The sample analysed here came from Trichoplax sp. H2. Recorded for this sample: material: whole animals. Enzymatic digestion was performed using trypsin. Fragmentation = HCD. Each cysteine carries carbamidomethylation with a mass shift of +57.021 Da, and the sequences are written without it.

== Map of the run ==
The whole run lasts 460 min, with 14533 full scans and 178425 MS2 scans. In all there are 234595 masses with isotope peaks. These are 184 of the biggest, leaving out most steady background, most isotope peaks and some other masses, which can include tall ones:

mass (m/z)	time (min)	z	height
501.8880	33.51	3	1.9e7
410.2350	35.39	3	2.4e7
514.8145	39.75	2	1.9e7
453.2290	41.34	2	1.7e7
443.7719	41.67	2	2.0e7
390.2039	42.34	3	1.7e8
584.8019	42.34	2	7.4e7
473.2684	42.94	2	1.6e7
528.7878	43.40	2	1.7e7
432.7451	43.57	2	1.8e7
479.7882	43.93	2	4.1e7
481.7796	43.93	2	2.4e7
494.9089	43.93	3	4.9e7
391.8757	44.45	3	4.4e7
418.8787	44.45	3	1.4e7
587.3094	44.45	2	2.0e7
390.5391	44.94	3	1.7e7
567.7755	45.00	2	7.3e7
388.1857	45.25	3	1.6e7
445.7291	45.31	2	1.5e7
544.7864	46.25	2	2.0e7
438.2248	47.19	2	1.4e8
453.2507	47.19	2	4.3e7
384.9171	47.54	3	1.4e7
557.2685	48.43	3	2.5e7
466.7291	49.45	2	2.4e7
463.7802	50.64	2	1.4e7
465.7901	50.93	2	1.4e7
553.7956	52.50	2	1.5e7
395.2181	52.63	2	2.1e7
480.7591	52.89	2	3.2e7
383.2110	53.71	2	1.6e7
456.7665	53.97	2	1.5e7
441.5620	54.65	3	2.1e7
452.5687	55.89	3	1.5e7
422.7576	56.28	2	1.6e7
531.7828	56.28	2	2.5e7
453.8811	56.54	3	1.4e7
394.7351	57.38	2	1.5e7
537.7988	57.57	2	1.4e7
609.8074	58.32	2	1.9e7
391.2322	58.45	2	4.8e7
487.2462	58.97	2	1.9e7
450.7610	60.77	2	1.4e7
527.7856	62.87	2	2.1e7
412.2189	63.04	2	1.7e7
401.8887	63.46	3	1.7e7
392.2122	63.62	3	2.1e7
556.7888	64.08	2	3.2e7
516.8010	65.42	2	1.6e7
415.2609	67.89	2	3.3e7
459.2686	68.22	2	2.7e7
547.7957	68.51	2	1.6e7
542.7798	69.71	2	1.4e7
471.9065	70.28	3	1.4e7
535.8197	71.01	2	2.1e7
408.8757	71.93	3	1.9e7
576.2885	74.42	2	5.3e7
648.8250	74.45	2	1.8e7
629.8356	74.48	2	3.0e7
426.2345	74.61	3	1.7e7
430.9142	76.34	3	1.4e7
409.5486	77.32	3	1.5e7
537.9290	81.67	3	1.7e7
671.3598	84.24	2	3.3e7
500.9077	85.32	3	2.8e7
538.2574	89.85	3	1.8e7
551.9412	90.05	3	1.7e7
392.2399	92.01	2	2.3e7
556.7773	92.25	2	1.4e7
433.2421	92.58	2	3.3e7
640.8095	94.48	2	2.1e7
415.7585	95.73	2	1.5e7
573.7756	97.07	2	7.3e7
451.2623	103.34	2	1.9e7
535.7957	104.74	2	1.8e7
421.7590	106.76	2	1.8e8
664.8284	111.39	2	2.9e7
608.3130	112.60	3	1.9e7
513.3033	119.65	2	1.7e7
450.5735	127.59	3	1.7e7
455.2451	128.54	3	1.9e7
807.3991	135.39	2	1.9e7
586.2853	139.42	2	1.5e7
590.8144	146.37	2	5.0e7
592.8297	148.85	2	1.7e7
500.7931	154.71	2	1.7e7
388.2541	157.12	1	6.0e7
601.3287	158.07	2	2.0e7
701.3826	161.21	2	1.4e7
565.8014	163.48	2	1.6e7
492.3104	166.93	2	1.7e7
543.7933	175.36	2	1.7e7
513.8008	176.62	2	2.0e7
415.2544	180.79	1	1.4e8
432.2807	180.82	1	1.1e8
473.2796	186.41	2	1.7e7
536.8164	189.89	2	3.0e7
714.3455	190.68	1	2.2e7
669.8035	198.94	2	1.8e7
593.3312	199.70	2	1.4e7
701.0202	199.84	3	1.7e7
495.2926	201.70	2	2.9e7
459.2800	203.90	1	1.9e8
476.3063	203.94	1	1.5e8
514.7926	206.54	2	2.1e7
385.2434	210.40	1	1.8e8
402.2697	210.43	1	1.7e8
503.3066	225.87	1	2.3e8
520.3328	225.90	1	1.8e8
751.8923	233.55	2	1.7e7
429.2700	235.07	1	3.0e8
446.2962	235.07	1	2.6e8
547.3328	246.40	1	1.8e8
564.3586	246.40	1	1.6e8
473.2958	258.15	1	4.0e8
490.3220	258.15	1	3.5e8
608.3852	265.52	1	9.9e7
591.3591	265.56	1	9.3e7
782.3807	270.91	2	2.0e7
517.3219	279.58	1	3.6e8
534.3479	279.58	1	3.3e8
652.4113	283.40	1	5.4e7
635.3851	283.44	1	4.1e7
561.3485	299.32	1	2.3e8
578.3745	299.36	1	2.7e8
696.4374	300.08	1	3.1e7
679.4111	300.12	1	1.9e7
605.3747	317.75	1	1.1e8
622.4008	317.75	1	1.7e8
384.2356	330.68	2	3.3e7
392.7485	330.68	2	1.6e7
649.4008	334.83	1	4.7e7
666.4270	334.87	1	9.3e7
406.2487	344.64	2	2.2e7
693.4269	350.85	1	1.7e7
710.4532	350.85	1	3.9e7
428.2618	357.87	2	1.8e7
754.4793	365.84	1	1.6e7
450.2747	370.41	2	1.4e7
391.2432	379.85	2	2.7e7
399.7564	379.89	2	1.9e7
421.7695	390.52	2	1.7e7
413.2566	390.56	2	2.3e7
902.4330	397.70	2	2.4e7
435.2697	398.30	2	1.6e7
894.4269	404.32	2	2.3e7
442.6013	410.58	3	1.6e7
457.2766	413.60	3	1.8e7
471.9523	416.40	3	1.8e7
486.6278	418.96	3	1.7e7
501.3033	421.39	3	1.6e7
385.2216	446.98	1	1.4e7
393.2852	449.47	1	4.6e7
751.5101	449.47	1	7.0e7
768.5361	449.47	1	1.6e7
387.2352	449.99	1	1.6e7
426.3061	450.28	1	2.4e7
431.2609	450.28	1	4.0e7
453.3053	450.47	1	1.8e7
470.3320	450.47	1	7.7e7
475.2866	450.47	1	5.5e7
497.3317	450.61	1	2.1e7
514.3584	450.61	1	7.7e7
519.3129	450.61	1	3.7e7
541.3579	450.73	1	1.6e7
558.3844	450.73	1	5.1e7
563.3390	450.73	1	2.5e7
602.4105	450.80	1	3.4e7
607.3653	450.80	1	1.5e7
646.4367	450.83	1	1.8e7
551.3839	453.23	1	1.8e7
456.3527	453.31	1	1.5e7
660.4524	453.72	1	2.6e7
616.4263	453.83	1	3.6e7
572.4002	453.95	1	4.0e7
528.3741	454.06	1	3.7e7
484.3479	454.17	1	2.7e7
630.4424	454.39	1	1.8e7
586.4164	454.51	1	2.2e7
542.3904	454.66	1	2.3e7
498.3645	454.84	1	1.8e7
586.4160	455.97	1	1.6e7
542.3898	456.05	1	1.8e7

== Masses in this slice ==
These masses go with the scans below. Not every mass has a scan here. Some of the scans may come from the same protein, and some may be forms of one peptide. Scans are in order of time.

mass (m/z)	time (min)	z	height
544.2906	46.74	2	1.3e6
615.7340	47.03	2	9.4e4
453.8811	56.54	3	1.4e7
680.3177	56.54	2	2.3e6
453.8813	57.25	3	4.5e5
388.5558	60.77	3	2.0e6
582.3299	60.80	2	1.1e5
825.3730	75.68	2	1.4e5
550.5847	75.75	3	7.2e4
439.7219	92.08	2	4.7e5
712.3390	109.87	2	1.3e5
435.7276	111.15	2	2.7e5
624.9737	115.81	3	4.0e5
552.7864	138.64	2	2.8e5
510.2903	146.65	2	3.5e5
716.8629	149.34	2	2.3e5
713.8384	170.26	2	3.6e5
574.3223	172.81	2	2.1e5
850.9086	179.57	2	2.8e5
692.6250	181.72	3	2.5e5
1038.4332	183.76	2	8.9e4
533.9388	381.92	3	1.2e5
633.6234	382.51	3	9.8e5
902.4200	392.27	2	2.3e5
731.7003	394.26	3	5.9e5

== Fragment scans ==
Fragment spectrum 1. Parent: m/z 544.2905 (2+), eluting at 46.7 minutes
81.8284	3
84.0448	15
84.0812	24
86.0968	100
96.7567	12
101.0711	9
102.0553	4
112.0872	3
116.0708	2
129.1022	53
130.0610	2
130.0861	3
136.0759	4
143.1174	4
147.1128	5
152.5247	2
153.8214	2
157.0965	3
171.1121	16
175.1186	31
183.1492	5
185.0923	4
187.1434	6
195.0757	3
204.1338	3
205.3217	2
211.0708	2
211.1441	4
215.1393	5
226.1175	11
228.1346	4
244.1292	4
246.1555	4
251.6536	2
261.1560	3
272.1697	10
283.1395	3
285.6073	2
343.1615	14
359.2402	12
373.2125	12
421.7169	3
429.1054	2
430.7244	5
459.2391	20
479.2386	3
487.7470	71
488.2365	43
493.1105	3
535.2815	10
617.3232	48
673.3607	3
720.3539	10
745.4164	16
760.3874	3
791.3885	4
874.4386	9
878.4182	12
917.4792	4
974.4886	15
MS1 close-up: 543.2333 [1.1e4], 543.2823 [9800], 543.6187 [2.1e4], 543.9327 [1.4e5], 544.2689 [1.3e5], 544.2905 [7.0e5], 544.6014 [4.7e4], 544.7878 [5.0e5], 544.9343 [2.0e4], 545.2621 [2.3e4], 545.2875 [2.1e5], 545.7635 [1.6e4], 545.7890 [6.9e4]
What each peak is: [(84.0448, "E-H2O immonium"), (84.0812, "K-NH3 immonium"), (86.0968, "L/I immonium"), (102.0553, "E immonium"), (112.0872, "R-NH3 immonium"), (143.1174, "a2"), (171.1121, "b2"), (175.1186, "y1"), (228.1346, "b3"), (244.1292, "internal DK"), (246.1555, "y2"), (343.1615, "b4"), (359.2402, "y3"), (373.2125, "y6 2+"), (421.7169, "b8 2+"), (430.7244, "y7 2+"), (459.2391, "y8 2+"), (479.2386, "y9-NH3 2+"), (487.7470, "y9 2+"), (535.2815, "p-H2O 2+"), (617.3232, "y5"), (745.4164, "y6"), (917.4792, "y8"), (974.4886, "y9")]
Possible peptides:
1. LGGDKEELAR 99%

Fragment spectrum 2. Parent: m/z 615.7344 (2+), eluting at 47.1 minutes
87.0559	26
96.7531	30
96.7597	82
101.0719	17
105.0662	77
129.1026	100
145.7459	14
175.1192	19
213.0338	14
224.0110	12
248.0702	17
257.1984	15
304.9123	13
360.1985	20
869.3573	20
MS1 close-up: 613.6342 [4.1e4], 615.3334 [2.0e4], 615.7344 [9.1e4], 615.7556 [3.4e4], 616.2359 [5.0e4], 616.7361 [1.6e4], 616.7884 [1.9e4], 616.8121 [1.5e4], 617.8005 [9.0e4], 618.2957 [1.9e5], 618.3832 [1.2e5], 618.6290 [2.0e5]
What each peak is: [(87.0559, "N immonium"), (175.1192, "y1"), (248.0702, "b2"), (360.1985, "y3"), (869.3573, "y7")]
Possible peptides:
1. SCNCDSFANR 90%

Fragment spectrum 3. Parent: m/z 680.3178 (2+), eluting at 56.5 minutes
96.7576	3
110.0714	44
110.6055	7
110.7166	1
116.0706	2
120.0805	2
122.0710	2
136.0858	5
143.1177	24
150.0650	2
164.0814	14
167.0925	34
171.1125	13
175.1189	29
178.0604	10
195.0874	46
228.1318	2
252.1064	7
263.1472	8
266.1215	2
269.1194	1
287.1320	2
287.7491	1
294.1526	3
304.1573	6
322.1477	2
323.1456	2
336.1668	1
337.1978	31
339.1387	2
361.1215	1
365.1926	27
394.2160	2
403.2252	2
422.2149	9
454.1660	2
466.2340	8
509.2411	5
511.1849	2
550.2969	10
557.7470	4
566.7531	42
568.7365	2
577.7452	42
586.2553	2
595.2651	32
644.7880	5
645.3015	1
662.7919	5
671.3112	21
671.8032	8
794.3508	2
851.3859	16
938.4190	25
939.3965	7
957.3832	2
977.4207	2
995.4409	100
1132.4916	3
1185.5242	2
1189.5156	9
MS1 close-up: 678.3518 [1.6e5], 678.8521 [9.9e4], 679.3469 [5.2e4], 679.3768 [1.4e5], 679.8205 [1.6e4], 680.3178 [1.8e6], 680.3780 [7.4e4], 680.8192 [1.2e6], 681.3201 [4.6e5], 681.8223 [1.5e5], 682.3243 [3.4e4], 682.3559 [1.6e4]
What each peak is: [(110.0714, "H immonium"), (120.0805, "F immonium"), (143.1177, "a2"), (167.0925, "internal GH-CO"), (171.1125, "b2"), (175.1189, "y1"), (195.0874, "internal GH"), (228.1318, "b3"), (252.1064, "internal GHG"), (287.1320, "y2-NH3"), (294.1526, "internal VGH"), (304.1573, "y2"), (337.1978, "a4"), (339.1387, "internal GHGS"), (365.1926, "b4"), (394.2160, "a5"), (403.2252, "y3"), (422.2149, "b5"), (509.2411, "b6"), (550.2969, "y4"), (557.7470, "y10-H2O 2+"), (566.7531, "y10 2+"), (586.2553, "y11-H2O 2+"), (595.2651, "y11 2+"), (644.7880, "y12 2+"), (671.3112, "p-H2O 2+"), (671.8032, "p-NH3 2+"), (851.3859, "y7"), (938.4190, "y8"), (939.3965, "b10-H2O"), (977.4207, "y9-H2O"), (995.4409, "y9"), (1132.4916, "y10"), (1185.5242, "b12"), (1189.5156, "y11")]
Possible peptides:
1. AVGHGSGDEFVER 99%

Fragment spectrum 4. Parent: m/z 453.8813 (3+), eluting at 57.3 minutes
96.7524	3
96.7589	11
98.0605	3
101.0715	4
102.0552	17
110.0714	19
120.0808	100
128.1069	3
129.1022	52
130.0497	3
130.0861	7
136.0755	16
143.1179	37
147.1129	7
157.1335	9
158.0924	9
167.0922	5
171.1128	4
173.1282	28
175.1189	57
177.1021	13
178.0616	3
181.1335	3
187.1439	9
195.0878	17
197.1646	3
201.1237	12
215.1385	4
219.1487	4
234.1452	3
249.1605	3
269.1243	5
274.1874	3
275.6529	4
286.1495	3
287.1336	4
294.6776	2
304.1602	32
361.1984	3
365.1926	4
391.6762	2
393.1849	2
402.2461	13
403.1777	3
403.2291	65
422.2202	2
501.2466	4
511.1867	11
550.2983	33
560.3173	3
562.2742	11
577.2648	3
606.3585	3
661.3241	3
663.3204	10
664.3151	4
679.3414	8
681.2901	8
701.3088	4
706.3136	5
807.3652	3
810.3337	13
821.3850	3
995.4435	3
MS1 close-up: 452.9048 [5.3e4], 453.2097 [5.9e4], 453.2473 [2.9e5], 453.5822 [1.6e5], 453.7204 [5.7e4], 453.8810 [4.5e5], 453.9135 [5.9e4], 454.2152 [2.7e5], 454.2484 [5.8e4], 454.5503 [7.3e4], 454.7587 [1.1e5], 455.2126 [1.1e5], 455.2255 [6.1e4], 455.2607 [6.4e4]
Same neutral mass as scan 3, in a different charge state. The peaks in common include scan 3's b2, b4, y1, y2, y3, y4 and y9.
What each peak is: [(102.0552, "E immonium"), (110.0714, "H immonium"), (120.0808, "F immonium"), (143.1179, "a2"), (158.0924, "y1-NH3"), (167.0922, "internal GH-CO"), (171.1128, "b2"), (175.1189, "y1"), (195.0878, "internal GH"), (275.6529, "y4 2+"), (286.1495, "y2-H2O"), (287.1336, "y2-NH3"), (304.1602, "y2"), (365.1926, "b4"), (403.2291, "y3"), (550.2983, "y4"), (661.3241, "y5-H2O"), (679.3414, "y5"), (681.2901, "b8"), (810.3337, "b9"), (995.4435, "y9")]
Possible peptides:
1. AVGHGSGDEFVER 99%

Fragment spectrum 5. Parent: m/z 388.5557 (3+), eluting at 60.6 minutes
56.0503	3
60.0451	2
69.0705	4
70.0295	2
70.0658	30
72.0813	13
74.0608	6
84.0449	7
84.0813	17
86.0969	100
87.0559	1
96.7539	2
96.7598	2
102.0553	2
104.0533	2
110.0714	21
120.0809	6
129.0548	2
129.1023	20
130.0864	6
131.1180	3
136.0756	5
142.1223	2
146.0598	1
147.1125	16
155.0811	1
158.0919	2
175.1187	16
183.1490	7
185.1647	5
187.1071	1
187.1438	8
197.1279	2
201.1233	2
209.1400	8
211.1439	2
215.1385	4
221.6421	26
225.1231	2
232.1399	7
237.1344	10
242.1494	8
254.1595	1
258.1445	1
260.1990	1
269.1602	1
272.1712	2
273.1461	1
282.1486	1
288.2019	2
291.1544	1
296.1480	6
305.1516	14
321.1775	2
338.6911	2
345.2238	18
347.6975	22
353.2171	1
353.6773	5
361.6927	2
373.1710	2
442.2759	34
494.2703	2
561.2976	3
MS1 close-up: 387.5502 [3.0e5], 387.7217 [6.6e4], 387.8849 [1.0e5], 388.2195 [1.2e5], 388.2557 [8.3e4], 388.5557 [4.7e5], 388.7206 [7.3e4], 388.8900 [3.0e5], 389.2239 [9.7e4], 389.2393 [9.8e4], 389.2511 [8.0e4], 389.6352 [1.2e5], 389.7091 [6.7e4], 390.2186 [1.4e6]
What each peak is: [(70.0658, "P immonium"), (72.0813, "V immonium"), (84.0449, "E-H2O immonium"), (84.0813, "K-NH3 immonium"), (86.0969, "L/I immonium"), (102.0553, "E immonium"), (110.0714, "H immonium"), (158.0919, "y1-NH3"), (175.1187, "y1"), (183.1490, "internal IP-CO"), (209.1400, "a2"), (211.1439, "internal IP"), (221.6421, "y4 2+"), (232.1399, "y2"), (237.1344, "b2"), (258.1445, "internal KE"), (296.1480, "b5-H2O 2+"), (305.1516, "b5 2+"), (345.2238, "y3"), (361.6927, "b6 2+"), (373.1710, "internal KED"), (442.2759, "y4"), (494.2703, "b4")]
Possible peptides:
1. HVKEDIPLGR 99%

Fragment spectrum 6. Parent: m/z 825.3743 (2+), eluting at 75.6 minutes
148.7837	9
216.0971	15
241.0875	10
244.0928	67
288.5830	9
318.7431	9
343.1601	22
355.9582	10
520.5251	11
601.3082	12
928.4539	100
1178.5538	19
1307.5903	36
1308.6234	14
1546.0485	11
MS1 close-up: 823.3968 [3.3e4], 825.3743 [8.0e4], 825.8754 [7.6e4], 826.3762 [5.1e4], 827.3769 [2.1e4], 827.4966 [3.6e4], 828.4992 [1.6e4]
What each peak is: [(216.0971, "a2"), (244.0928, "b2"), (343.1601, "b3"), (601.3082, "y5"), (928.4539, "y8"), (1178.5538, "y10"), (1307.5903, "y11")]
Possible peptides:
1. NEVESYPETNQSPR 90%

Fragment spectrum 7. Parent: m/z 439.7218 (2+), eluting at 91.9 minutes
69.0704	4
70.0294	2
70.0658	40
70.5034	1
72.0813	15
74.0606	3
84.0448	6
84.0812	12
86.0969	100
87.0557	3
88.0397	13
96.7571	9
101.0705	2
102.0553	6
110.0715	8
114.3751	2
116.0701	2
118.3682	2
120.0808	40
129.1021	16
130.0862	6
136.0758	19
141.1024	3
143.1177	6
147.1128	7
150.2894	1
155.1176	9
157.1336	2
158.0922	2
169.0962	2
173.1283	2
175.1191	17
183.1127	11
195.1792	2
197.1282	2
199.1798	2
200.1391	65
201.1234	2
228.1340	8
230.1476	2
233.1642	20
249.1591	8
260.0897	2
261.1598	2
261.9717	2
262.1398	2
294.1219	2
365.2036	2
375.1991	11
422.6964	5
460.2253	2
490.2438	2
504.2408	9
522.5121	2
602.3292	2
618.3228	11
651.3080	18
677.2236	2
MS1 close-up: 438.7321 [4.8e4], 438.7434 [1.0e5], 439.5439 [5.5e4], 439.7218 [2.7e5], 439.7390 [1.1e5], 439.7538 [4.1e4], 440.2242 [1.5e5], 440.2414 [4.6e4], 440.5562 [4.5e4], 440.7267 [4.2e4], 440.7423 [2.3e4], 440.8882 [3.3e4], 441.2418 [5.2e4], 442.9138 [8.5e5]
What each peak is: [(84.0448, "E-H2O immonium"), (86.0969, "L/I immonium"), (87.0557, "a1"), (102.0553, "E immonium"), (120.0808, "F immonium"), (158.0922, "y1-NH3"), (175.1191, "y1"), (200.1391, "a2"), (228.1340, "b2"), (233.1642, "internal IF-CO"), (261.1598, "internal IF"), (375.1991, "b3"), (504.2408, "b4"), (651.3080, "y5")]
Possible peptides:
1. NIFEAER 75%

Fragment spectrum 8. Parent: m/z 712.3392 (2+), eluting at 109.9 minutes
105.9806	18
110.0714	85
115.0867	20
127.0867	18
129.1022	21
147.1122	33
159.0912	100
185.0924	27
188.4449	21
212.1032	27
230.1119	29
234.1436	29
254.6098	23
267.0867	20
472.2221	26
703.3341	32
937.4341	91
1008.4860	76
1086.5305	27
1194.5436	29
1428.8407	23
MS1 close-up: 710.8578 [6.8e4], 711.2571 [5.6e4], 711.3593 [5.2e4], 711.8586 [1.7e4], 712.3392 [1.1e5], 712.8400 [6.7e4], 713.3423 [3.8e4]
What each peak is: [(129.1022, "y1-H2O"), (147.1122, "y1"), (159.0912, "W immonium"), (212.1032, "b2-H2O"), (230.1119, "b2"), (234.1436, "y2"), (703.3341, "p-H2O 2+"), (937.4341, "y9"), (1008.4860, "y10"), (1194.5436, "y11")]
Possible peptides:
1. QTWASDEGTLTSK 90%

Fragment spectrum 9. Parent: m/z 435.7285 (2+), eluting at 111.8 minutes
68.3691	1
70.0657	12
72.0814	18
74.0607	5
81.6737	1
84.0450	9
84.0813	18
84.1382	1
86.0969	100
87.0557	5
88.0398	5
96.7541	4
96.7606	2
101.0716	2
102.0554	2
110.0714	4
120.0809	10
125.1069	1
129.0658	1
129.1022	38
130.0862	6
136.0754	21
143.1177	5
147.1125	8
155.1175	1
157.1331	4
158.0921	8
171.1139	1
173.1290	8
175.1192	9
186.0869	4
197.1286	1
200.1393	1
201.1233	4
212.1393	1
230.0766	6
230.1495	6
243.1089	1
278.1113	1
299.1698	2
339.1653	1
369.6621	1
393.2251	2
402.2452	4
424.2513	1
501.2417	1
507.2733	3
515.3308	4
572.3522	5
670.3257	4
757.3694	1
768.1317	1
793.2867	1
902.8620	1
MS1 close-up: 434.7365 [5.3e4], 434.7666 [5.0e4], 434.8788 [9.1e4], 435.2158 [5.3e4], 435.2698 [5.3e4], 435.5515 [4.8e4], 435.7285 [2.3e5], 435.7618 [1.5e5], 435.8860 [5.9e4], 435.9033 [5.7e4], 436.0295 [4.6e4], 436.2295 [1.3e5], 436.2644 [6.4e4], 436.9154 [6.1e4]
What each peak is: [(86.0969, "L/I immonium"), (87.0557, "N immonium"), (120.0809, "F immonium"), (136.0754, "Y immonium"), (158.0921, "y1-NH3"), (173.1290, "a2"), (175.1192, "y1"), (186.0869, "internal NA"), (201.1233, "b2"), (278.1113, "internal YN"), (393.2251, "y3"), (507.2733, "y4"), (670.3257, "y5"), (757.3694, "y6")]
Possible peptides:
1. LSYNAFR 95%

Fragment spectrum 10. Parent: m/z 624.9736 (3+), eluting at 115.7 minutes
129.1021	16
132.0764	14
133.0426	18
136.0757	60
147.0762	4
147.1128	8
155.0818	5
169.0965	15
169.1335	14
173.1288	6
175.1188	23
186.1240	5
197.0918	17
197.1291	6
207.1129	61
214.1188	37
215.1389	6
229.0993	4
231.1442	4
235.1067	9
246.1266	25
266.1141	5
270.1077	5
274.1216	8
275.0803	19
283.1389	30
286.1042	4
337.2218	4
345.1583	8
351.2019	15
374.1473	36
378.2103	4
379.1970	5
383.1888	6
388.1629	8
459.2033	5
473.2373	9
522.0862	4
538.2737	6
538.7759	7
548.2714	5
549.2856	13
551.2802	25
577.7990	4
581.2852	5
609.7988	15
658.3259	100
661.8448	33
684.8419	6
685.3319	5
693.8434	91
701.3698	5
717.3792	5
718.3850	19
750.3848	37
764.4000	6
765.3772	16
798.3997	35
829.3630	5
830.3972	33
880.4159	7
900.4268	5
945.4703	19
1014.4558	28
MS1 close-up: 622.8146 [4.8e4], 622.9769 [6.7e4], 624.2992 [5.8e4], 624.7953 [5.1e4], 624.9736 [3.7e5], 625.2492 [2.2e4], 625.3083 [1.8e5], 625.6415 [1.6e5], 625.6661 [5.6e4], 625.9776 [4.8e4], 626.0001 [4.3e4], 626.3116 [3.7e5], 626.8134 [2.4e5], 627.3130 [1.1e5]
What each peak is: [(133.0426, "C(cam) immonium"), (155.0818, "internal PG"), (169.0965, "internal AP"), (175.1188, "y1"), (186.1240, "a2"), (197.0918, "b2-NH3"), (214.1188, "b2"), (246.1266, "internal CI-CO"), (274.1216, "internal CI"), (275.0803, "internal NC"), (345.1583, "internal CIA"), (374.1473, "b3"), (383.1888, "y6 2+"), (388.1629, "internal NCI"), (459.2033, "internal NCIA"), (549.2856, "y10-CH4SO 2+"), (551.2802, "internal PGPIAD"), (577.7990, "y11-CH4SO 2+"), (581.2852, "y10 2+"), (609.7988, "y11 2+"), (658.3259, "y12 2+"), (661.8448, "y13-CH4SO 2+"), (684.8419, "y13-H2O 2+"), (685.3319, "y13-NH3 2+"), (693.8434, "y13 2+"), (701.3698, "y6-CH4SO"), (718.3850, "y14-CH4SO 2+"), (750.3848, "y14 2+"), (798.3997, "y15-CH4SO 2+"), (830.3972, "y15 2+")]
Possible peptides:
1. VNCIAPGPIADTEGM(ox)RR 99%

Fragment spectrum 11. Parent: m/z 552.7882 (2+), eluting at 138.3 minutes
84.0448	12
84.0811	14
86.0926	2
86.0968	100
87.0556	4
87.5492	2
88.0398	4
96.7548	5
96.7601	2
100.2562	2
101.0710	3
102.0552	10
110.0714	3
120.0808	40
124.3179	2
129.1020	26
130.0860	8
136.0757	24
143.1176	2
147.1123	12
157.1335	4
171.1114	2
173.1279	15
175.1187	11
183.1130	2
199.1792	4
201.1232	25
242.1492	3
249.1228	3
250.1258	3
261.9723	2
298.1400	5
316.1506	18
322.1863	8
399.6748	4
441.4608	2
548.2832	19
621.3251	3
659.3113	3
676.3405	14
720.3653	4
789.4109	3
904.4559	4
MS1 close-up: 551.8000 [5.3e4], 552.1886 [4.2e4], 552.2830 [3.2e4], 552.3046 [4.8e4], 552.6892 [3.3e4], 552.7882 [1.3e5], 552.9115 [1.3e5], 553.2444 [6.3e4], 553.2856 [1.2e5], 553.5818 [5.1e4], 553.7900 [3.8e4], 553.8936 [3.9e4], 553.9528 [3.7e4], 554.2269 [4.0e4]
What each peak is: [(84.0448, "E-H2O immonium"), (86.0968, "L/I immonium"), (88.0398, "D immonium"), (101.0710, "Q immonium"), (102.0552, "E immonium"), (120.0808, "F immonium"), (173.1279, "a2"), (175.1187, "y1"), (183.1130, "b2-H2O"), (201.1232, "b2"), (242.1492, "internal IQ"), (298.1400, "b3-H2O"), (316.1506, "b3"), (322.1863, "y2"), (548.2832, "y4"), (659.3113, "y5-NH3"), (676.3405, "y5"), (904.4559, "y7")]
Possible peptides:
1. LSDIQPEFR 99%

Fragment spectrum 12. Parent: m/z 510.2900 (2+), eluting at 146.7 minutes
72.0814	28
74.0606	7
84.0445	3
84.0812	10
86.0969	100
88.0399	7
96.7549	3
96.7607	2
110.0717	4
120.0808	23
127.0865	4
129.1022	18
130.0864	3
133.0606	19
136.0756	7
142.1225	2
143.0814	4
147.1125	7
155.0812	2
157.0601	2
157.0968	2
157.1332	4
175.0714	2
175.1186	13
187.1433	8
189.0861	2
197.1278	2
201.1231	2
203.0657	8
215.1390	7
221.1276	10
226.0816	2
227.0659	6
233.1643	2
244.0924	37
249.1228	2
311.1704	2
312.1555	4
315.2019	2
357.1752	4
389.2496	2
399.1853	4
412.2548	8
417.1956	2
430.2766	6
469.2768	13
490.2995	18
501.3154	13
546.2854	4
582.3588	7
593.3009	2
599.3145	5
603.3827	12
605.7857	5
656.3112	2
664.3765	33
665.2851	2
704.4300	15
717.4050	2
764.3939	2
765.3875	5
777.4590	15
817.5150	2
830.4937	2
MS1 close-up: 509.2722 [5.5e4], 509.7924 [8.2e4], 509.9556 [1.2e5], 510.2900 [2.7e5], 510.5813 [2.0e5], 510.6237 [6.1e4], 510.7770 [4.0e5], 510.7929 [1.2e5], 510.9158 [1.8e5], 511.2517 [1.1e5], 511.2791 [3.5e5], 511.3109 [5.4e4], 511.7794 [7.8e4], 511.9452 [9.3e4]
What each peak is: [(74.0606, "T immonium"), (86.0969, "L/I immonium"), (88.0399, "D immonium"), (175.0714, "a2"), (175.1186, "y1"), (203.0657, "b2"), (389.2496, "y3"), (399.1853, "b4-H2O"), (417.1956, "b4"), (490.2995, "y4"), (603.3827, "y5"), (704.4300, "y6"), (817.5150, "y7")]
Possible peptides:
1. SDLTITTIR 99%
Probable co-eluting peptide: ALKDNGVTFIGPPAK (3+), giving y1 147.1125, y3 315.2019, y4 412.2548, y5 469.2768, y6 582.3588, b6 599.3145

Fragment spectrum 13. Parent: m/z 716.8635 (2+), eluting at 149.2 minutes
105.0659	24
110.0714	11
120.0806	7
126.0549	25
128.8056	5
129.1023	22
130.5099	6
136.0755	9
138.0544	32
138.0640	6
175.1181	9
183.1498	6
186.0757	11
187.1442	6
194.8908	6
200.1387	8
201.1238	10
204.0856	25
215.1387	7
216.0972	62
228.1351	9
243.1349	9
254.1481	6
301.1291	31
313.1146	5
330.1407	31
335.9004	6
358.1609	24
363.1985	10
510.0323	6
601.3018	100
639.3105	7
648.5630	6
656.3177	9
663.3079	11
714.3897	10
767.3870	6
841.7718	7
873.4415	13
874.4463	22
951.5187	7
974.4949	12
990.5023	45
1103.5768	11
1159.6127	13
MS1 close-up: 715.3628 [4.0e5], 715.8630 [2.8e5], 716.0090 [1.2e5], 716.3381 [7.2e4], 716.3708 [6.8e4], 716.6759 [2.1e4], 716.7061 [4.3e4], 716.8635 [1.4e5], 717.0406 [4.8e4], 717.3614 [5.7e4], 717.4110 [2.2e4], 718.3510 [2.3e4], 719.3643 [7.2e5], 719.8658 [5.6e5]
What each peak is: [(120.0806, "F immonium"), (175.1181, "y1"), (216.0972, "b2"), (313.1146, "b3-NH3"), (330.1407, "b3"), (601.3018, "y5"), (714.3897, "y6"), (990.5023, "y8"), (1103.5768, "y9")]
Possible peptides:
1. SQNIEFIPNQSR 99%

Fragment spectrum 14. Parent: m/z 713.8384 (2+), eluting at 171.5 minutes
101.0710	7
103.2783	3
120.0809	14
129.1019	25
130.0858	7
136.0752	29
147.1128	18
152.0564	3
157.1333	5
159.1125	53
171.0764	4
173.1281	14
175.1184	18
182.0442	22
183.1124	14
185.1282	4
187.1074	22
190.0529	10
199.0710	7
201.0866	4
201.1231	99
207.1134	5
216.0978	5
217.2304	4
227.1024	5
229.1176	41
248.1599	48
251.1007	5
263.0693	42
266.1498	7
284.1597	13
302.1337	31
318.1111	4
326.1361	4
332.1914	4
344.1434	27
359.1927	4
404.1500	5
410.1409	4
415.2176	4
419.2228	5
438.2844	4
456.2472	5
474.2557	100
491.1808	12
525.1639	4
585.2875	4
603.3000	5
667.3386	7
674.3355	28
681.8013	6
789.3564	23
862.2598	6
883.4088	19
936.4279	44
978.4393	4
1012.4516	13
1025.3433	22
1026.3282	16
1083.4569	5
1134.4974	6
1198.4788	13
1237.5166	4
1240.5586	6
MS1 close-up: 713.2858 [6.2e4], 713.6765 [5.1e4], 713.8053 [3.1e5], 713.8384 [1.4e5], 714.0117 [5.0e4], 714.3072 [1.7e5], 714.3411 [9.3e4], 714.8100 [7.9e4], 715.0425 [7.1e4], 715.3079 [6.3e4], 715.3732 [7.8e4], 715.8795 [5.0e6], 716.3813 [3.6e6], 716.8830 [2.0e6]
What each peak is: [(120.0809, "F immonium"), (129.1019, "y1-H2O"), (130.0858, "y1-NH3"), (147.1128, "y1"), (159.1125, "a2"), (187.1074, "b2"), (201.1231, "y2-NH3"), (302.1337, "b3"), (332.1914, "y3"), (415.2176, "b4"), (419.2228, "y4"), (667.3386, "y6"), (883.4088, "y8"), (1012.4516, "y9"), (1240.5586, "y11")]
Possible peptides:
1. SVDLESEFTSNAK 99%

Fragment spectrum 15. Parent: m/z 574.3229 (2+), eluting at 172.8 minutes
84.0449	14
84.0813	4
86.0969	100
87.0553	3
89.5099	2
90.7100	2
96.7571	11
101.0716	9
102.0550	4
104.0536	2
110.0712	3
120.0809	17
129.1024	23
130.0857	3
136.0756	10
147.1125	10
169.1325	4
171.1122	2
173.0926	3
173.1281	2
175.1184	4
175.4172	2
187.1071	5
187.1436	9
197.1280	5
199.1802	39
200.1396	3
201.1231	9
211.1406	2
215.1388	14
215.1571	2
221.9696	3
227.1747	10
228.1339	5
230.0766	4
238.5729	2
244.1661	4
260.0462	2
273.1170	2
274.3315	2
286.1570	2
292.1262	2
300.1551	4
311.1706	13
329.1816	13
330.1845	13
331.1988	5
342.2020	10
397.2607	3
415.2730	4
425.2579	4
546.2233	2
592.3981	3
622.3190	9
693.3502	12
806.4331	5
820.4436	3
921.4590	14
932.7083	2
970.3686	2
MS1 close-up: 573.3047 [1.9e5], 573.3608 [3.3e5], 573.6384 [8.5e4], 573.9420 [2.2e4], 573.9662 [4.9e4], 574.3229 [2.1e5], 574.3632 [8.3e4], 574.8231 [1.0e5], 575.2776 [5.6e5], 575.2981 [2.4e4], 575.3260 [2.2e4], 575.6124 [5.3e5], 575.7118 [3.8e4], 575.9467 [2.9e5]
What each peak is: [(84.0449, "Q-NH3 immonium"), (84.0813, "K-NH3 immonium"), (86.0969, "L/I immonium"), (101.0716, "Q immonium"), (129.1024, "y1-H2O"), (130.0857, "y1-NH3"), (136.0756, "Y immonium"), (147.1125, "y1"), (199.1802, "a2"), (227.1747, "b2"), (244.1661, "y2"), (292.1262, "internal YQ"), (300.1551, "internal DLA"), (331.1988, "y3"), (342.2020, "b3"), (622.3190, "y5"), (693.3502, "y6"), (806.4331, "y7"), (921.4590, "y8")]
Possible peptides:
1. LLDLAYQSPK 99%

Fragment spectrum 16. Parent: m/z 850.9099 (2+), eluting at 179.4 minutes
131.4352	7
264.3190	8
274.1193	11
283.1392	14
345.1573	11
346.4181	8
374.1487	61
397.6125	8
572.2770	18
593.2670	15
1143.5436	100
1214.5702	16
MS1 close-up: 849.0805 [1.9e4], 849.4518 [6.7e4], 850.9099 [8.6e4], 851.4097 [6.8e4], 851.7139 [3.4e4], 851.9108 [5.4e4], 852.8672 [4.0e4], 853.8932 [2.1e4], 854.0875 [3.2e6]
What each peak is: [(274.1193, "internal CI"), (345.1573, "internal CIA"), (374.1487, "b3"), (572.2770, "y11 2+"), (593.2670, "y5"), (1143.5436, "y11"), (1214.5702, "y12")]
Possible peptides:
1. VNCIAPGPIADTEGMR 90%

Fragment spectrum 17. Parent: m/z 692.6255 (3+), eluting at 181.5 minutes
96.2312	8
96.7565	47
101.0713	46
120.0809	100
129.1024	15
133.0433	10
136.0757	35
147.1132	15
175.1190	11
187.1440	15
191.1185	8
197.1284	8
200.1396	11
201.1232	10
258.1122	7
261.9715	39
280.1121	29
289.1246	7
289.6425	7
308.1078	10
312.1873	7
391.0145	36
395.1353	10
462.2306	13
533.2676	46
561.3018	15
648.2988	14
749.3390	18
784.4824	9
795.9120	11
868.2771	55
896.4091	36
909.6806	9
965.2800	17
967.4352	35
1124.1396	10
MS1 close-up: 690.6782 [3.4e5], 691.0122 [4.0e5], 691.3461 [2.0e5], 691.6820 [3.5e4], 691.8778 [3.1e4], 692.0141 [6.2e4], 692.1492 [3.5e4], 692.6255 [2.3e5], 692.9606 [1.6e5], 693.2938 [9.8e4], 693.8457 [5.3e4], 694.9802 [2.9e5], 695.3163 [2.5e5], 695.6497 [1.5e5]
What each peak is: [(101.0713, "Q immonium"), (120.0809, "F immonium"), (129.1024, "y1-H2O"), (133.0433, "a1"), (147.1132, "y1"), (280.1121, "a2"), (308.1078, "b2"), (395.1353, "b3"), (533.2676, "y5"), (648.2988, "y6"), (749.3390, "y7"), (868.2771, "b7"), (896.4091, "y8"), (967.4352, "y9")]
Possible peptides:
1. CFSNDEDIQAFTDGNNTK 99%

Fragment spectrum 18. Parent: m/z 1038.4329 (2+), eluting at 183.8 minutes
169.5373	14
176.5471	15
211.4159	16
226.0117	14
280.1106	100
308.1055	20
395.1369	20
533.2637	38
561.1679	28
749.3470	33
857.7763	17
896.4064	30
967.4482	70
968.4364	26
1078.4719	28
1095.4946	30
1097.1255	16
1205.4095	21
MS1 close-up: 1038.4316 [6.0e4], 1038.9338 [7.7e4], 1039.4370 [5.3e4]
Same neutral mass as scan 17, at another charge, but 2 min later. Shared peaks include that scan's b2, b3, y5, y7, y8 and y9.
What each peak is: [(280.1106, "a2"), (308.1055, "b2"), (395.1369, "b3"), (533.2637, "y5"), (749.3470, "y7"), (896.4064, "y8"), (967.4482, "y9"), (1078.4719, "y10-NH3"), (1095.4946, "y10")]
Possible peptides:
1. CFSNDEDIQAFTDGNNTK 90%

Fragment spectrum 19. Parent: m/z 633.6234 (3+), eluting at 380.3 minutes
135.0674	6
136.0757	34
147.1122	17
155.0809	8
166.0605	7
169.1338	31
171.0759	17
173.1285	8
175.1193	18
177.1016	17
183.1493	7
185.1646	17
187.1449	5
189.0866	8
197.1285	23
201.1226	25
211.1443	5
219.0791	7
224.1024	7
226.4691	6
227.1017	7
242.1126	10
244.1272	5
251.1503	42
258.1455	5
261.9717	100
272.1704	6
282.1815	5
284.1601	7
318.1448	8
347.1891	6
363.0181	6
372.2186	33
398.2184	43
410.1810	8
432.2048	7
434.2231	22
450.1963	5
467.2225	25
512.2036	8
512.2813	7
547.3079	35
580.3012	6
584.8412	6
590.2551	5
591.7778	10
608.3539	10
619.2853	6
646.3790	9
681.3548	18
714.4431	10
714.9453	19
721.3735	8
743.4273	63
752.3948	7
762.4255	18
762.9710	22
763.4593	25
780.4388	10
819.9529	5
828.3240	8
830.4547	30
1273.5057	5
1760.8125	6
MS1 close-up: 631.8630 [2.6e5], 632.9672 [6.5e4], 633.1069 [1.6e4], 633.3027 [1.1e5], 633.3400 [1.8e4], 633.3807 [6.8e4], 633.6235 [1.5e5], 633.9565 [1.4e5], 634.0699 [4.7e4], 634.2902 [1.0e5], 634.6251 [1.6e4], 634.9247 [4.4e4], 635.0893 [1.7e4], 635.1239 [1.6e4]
What each peak is: nothing assigned
Possible peptides: unknown

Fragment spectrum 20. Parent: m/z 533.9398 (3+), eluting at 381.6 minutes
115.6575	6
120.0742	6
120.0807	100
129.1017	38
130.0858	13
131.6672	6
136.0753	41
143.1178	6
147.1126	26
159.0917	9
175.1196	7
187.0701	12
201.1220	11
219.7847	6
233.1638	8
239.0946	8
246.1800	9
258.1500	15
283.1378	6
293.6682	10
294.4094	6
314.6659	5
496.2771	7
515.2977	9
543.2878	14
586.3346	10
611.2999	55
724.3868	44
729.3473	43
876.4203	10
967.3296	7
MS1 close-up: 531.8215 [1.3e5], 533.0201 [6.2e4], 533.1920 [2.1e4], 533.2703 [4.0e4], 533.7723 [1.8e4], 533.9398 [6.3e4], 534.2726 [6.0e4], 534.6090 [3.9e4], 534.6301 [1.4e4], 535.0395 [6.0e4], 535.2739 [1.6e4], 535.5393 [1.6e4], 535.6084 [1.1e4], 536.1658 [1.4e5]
What each peak is: [(120.0807, "F immonium"), (129.1017, "y1-H2O"), (130.0858, "y1-NH3"), (136.0753, "Y immonium"), (147.1126, "y1"), (187.0701, "internal AD"), (246.1800, "y2"), (496.2771, "y4"), (543.2878, "b5"), (611.2999, "y5"), (724.3868, "y6"), (729.3473, "b7"), (876.4203, "b8")]
Possible peptides:
1. GRDTIADFLDSYVK 99%

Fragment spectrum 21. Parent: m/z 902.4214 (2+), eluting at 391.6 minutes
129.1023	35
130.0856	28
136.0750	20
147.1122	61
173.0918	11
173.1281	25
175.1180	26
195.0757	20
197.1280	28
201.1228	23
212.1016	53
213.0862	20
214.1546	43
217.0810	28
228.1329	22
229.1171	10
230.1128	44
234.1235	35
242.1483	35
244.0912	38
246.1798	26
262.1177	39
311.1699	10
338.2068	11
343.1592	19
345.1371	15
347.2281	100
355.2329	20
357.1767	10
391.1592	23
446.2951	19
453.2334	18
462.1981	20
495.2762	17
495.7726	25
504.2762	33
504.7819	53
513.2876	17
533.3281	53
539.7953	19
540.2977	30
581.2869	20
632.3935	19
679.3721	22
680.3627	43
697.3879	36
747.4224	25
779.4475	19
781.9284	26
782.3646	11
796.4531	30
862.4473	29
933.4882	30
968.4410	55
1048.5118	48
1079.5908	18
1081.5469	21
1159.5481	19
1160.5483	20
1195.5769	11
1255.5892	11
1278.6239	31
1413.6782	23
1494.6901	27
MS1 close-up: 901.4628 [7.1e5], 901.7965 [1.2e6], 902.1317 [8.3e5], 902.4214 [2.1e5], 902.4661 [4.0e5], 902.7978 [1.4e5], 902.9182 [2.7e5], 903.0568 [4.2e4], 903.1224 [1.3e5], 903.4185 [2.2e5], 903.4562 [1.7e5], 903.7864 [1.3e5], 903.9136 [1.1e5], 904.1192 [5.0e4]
What each peak is: [(136.0750, "Y immonium"), (175.1180, "y1"), (234.1235, "a2"), (262.1177, "b2"), (391.1592, "b3"), (462.1981, "b4"), (782.3646, "y6"), (968.4410, "y7"), (1195.5769, "y9"), (1413.6782, "y11")]
Possible peptides:
1. NFEAFNLWTDDYLR 99%
Probable co-eluting peptide: QLIDQVVQTALSETQDADDVSVTVK (3+), giving y1 147.1122, b2 242.1483, y2 246.1798, y3 347.2281, b3 355.2329, y4 446.2951, y5 533.3281, y6 632.3935, b6 697.3879, y7 747.4224, b7 796.4531, y8 862.4473, y9 933.4882, y10 1048.5118

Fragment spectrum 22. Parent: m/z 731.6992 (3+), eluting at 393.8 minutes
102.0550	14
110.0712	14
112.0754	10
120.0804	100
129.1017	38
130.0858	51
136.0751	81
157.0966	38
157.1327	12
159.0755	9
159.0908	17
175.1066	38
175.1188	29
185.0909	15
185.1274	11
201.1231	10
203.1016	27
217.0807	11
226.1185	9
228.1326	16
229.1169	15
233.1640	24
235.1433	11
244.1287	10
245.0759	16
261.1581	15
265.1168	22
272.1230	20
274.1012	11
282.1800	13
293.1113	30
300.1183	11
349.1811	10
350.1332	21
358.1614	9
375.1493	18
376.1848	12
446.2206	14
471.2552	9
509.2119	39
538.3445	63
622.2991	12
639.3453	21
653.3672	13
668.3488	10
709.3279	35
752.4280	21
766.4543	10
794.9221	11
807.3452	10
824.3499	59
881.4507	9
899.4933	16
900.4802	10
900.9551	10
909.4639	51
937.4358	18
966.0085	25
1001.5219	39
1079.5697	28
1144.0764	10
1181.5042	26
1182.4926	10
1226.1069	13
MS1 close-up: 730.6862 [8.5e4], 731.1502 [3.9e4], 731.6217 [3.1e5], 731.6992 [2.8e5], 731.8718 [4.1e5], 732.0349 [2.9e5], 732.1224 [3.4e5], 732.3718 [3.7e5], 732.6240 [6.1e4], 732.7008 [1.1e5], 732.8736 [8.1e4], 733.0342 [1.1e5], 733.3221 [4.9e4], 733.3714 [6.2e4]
What each peak is: [(102.0550, "E immonium"), (120.0804, "F immonium"), (175.1188, "y1"), (282.1800, "internal PAI"), (349.1811, "y3"), (358.1614, "internal IDE"), (376.1848, "internal FID"), (509.2119, "y4"), (622.2991, "y5"), (639.3453, "b6"), (709.3279, "y6"), (752.4280, "b7"), (824.3499, "y7"), (899.4933, "b8"), (909.4639, "y16-H2O 2+"), (937.4358, "y8"), (1181.5042, "y10")]
Possible peptides:
1. DNKPAIIFIDEIDSLCSSR 98%
Probable co-eluting peptide: TTDGVYEGVAIGGDRYPGTTFIDHILR (4+), giving b2 203.1016, b4 375.1493, y4 538.3445, y5 653.3672, y6 766.4543

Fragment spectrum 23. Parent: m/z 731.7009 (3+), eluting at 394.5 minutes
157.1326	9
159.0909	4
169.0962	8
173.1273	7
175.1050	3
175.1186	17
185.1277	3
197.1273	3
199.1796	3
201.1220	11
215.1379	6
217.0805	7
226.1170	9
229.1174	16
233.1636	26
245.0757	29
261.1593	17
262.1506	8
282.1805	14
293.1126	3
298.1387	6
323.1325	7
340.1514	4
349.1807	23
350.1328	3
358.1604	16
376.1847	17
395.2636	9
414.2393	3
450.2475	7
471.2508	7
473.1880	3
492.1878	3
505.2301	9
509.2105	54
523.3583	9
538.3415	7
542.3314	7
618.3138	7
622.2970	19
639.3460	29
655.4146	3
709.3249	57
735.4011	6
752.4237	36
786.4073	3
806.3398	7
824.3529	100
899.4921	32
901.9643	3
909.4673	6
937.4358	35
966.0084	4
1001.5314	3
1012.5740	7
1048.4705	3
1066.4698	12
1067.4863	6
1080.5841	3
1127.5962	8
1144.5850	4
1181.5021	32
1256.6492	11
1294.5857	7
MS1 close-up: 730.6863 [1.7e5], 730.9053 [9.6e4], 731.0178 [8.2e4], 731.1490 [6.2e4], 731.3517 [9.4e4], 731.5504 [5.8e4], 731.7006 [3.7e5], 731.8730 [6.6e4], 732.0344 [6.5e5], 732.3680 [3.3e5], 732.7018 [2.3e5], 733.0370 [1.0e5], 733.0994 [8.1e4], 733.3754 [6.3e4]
Same precursor as scan 22. Recurring here: scan 22's y1, y3, y4, y5, y6, y7, y8 and y10.
What each peak is: [(157.1326, "internal AI-CO"), (169.0962, "internal PA"), (173.1273, "internal SL-CO"), (175.1186, "y1"), (185.1277, "internal AI"), (201.1220, "internal SL"), (217.0805, "internal DE-CO"), (229.1174, "internal ID"), (233.1636, "internal IF-CO"), (245.0757, "internal DE"), (261.1593, "internal IF"), (262.1506, "y2"), (282.1805, "internal PAI"), (349.1807, "y3"), (358.1604, "internal IDE"), (376.1847, "internal FID"), (395.2636, "internal PAII"), (450.2475, "b8 2+"), (473.1880, "internal DEID"), (492.1878, "y4-NH3"), (509.2105, "y4"), (542.3314, "internal PAIIF"), (622.2970, "y5"), (639.3460, "b6"), (655.4146, "internal PAIIFI"), (709.3249, "y6"), (735.4011, "b7-NH3"), (752.4237, "b7"), (786.4073, "b14 2+"), (806.3398, "y7-H2O"), (824.3529, "y7"), (899.4921, "b8"), (937.4358, "y8"), (1012.5740, "b9"), (1048.4705, "y9-H2O"), (1066.4698, "y9"), (1127.5962, "b10"), (1181.5021, "y10"), (1256.6492, "b11"), (1294.5857, "y11")]
Possible peptides:
1. DNKPAIIFIDEIDSLCSSR 99%

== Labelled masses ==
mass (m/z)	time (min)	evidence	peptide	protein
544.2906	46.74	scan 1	LGGDKEELAR	Peroxisomal 2,4-dienoyl-CoA reductase [(3E)-enoyl-CoA-producing] (B3S9I0)
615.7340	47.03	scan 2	SCNCDSFANR	EGF-like domain-containing protein (B3S1M6)
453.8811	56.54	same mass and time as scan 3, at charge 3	AVGHGSGDEFVER	Microsomal glutathione S-transferase 1 (B3RNC7)
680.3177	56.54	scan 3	AVGHGSGDEFVER	Microsomal glutathione S-transferase 1 (B3RNC7)
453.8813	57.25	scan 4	AVGHGSGDEFVER	Microsomal glutathione S-transferase 1 (B3RNC7)
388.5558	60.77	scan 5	HVKEDIPLGR	Peroxisomal 2,4-dienoyl-CoA reductase [(3E)-enoyl-CoA-producing] (B3S9I0)
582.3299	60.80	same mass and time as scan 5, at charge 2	HVKEDIPLGR	Peroxisomal 2,4-dienoyl-CoA reductase [(3E)-enoyl-CoA-producing] (B3S9I0)
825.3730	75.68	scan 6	NEVESYPETNQSPR	AH domain-containing protein (B3RXC6)
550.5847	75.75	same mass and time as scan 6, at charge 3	NEVESYPETNQSPR	AH domain-containing protein (B3RXC6)
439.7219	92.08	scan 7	NIFEAER (uncertain)	Peroxisomal 2,4-dienoyl-CoA reductase [(3E)-enoyl-CoA-producing] (B3S9I0), if the peptide is right
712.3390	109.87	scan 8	QTWASDEGTLTSK	EGF-like domain-containing protein (B3RLL8)
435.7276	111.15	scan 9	LSYNAFR	Peroxisomal 2,4-dienoyl-CoA reductase [(3E)-enoyl-CoA-producing] (B3S9I0)
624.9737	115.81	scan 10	VNCIAPGPIADTEGM(ox)RR	Peroxisomal 2,4-dienoyl-CoA reductase [(3E)-enoyl-CoA-producing] (B3S9I0)
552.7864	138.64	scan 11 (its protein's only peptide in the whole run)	LSDIQPEFR	GB1/RHD3-type G domain-containing protein (B3S6E0) (rests on one peptide)
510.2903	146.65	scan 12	SDLTITTIR	EGF-like domain-containing protein (B3RLL8)
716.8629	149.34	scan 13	SQNIEFIPNQSR	EGF-like domain-containing protein (B3RLL8)
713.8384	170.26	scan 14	SVDLESEFTSNAK	AH domain-containing protein (B3RXC6)
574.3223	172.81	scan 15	LLDLAYQSPK	EGF-like domain-containing protein (B3RLL8)
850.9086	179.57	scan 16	VNCIAPGPIADTEGMR	Peroxisomal 2,4-dienoyl-CoA reductase [(3E)-enoyl-CoA-producing] (B3S9I0)
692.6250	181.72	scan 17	CFSNDEDIQAFTDGNNTK	Microsomal glutathione S-transferase 1 (B3RNC7)
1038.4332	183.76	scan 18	CFSNDEDIQAFTDGNNTK	Microsomal glutathione S-transferase 1 (B3RNC7)
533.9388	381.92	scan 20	GRDTIADFLDSYVK	JmjC domain-containing protein (B3RZK9)
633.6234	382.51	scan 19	unknown	-
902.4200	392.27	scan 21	NFEAFNLWTDDYLR	JmjC domain-containing protein (B3RZK9)
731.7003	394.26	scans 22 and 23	DNKPAIIFIDEIDSLCSSR	vesicle-fusing ATPase (B3RJ28)

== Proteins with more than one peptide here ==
- Scans 1, 5, 9, 10 and 16: 5 peptides of Peroxisomal 2,4-dienoyl-CoA reductase [(3E)-enoyl-CoA-producing] (TRIADDRAFT_31628, B3S9I0, Trichoplax adhaerens). These scans cover residues 120-126 and 198-234 of its 289 residues. Scan 7 may belong here too.
- Scans 3, 4, 17 and 18: 2 peptides of Microsomal glutathione S-transferase 1 (TRIADDRAFT_63627, B3RNC7, Trichoplax adhaerens). These scans cover residues 44-74 of its 148 residues.
- Scans 6 and 14: 2 peptides of AH domain-containing protein (TRIADDRAFT_15005, B3RXC6, Trichoplax adhaerens). These scans cover residues 79-91 and 144-157 of its 240 residues.
- Scans 8, 12, 13 and 15: 4 peptides of EGF-like domain-containing protein (TRIADDRAFT_52048, B3RLL8, Trichoplax adhaerens). These scans cover residues 391-399, 519-531 and 920-941 of its 1166 residues.
- Scans 20 and 21: 2 peptides of JmjC domain-containing protein (TRIADDRAFT_27062, B3RZK9, Trichoplax adhaerens). These scans cover residues 72-85 and 112-125 of its 323 residues.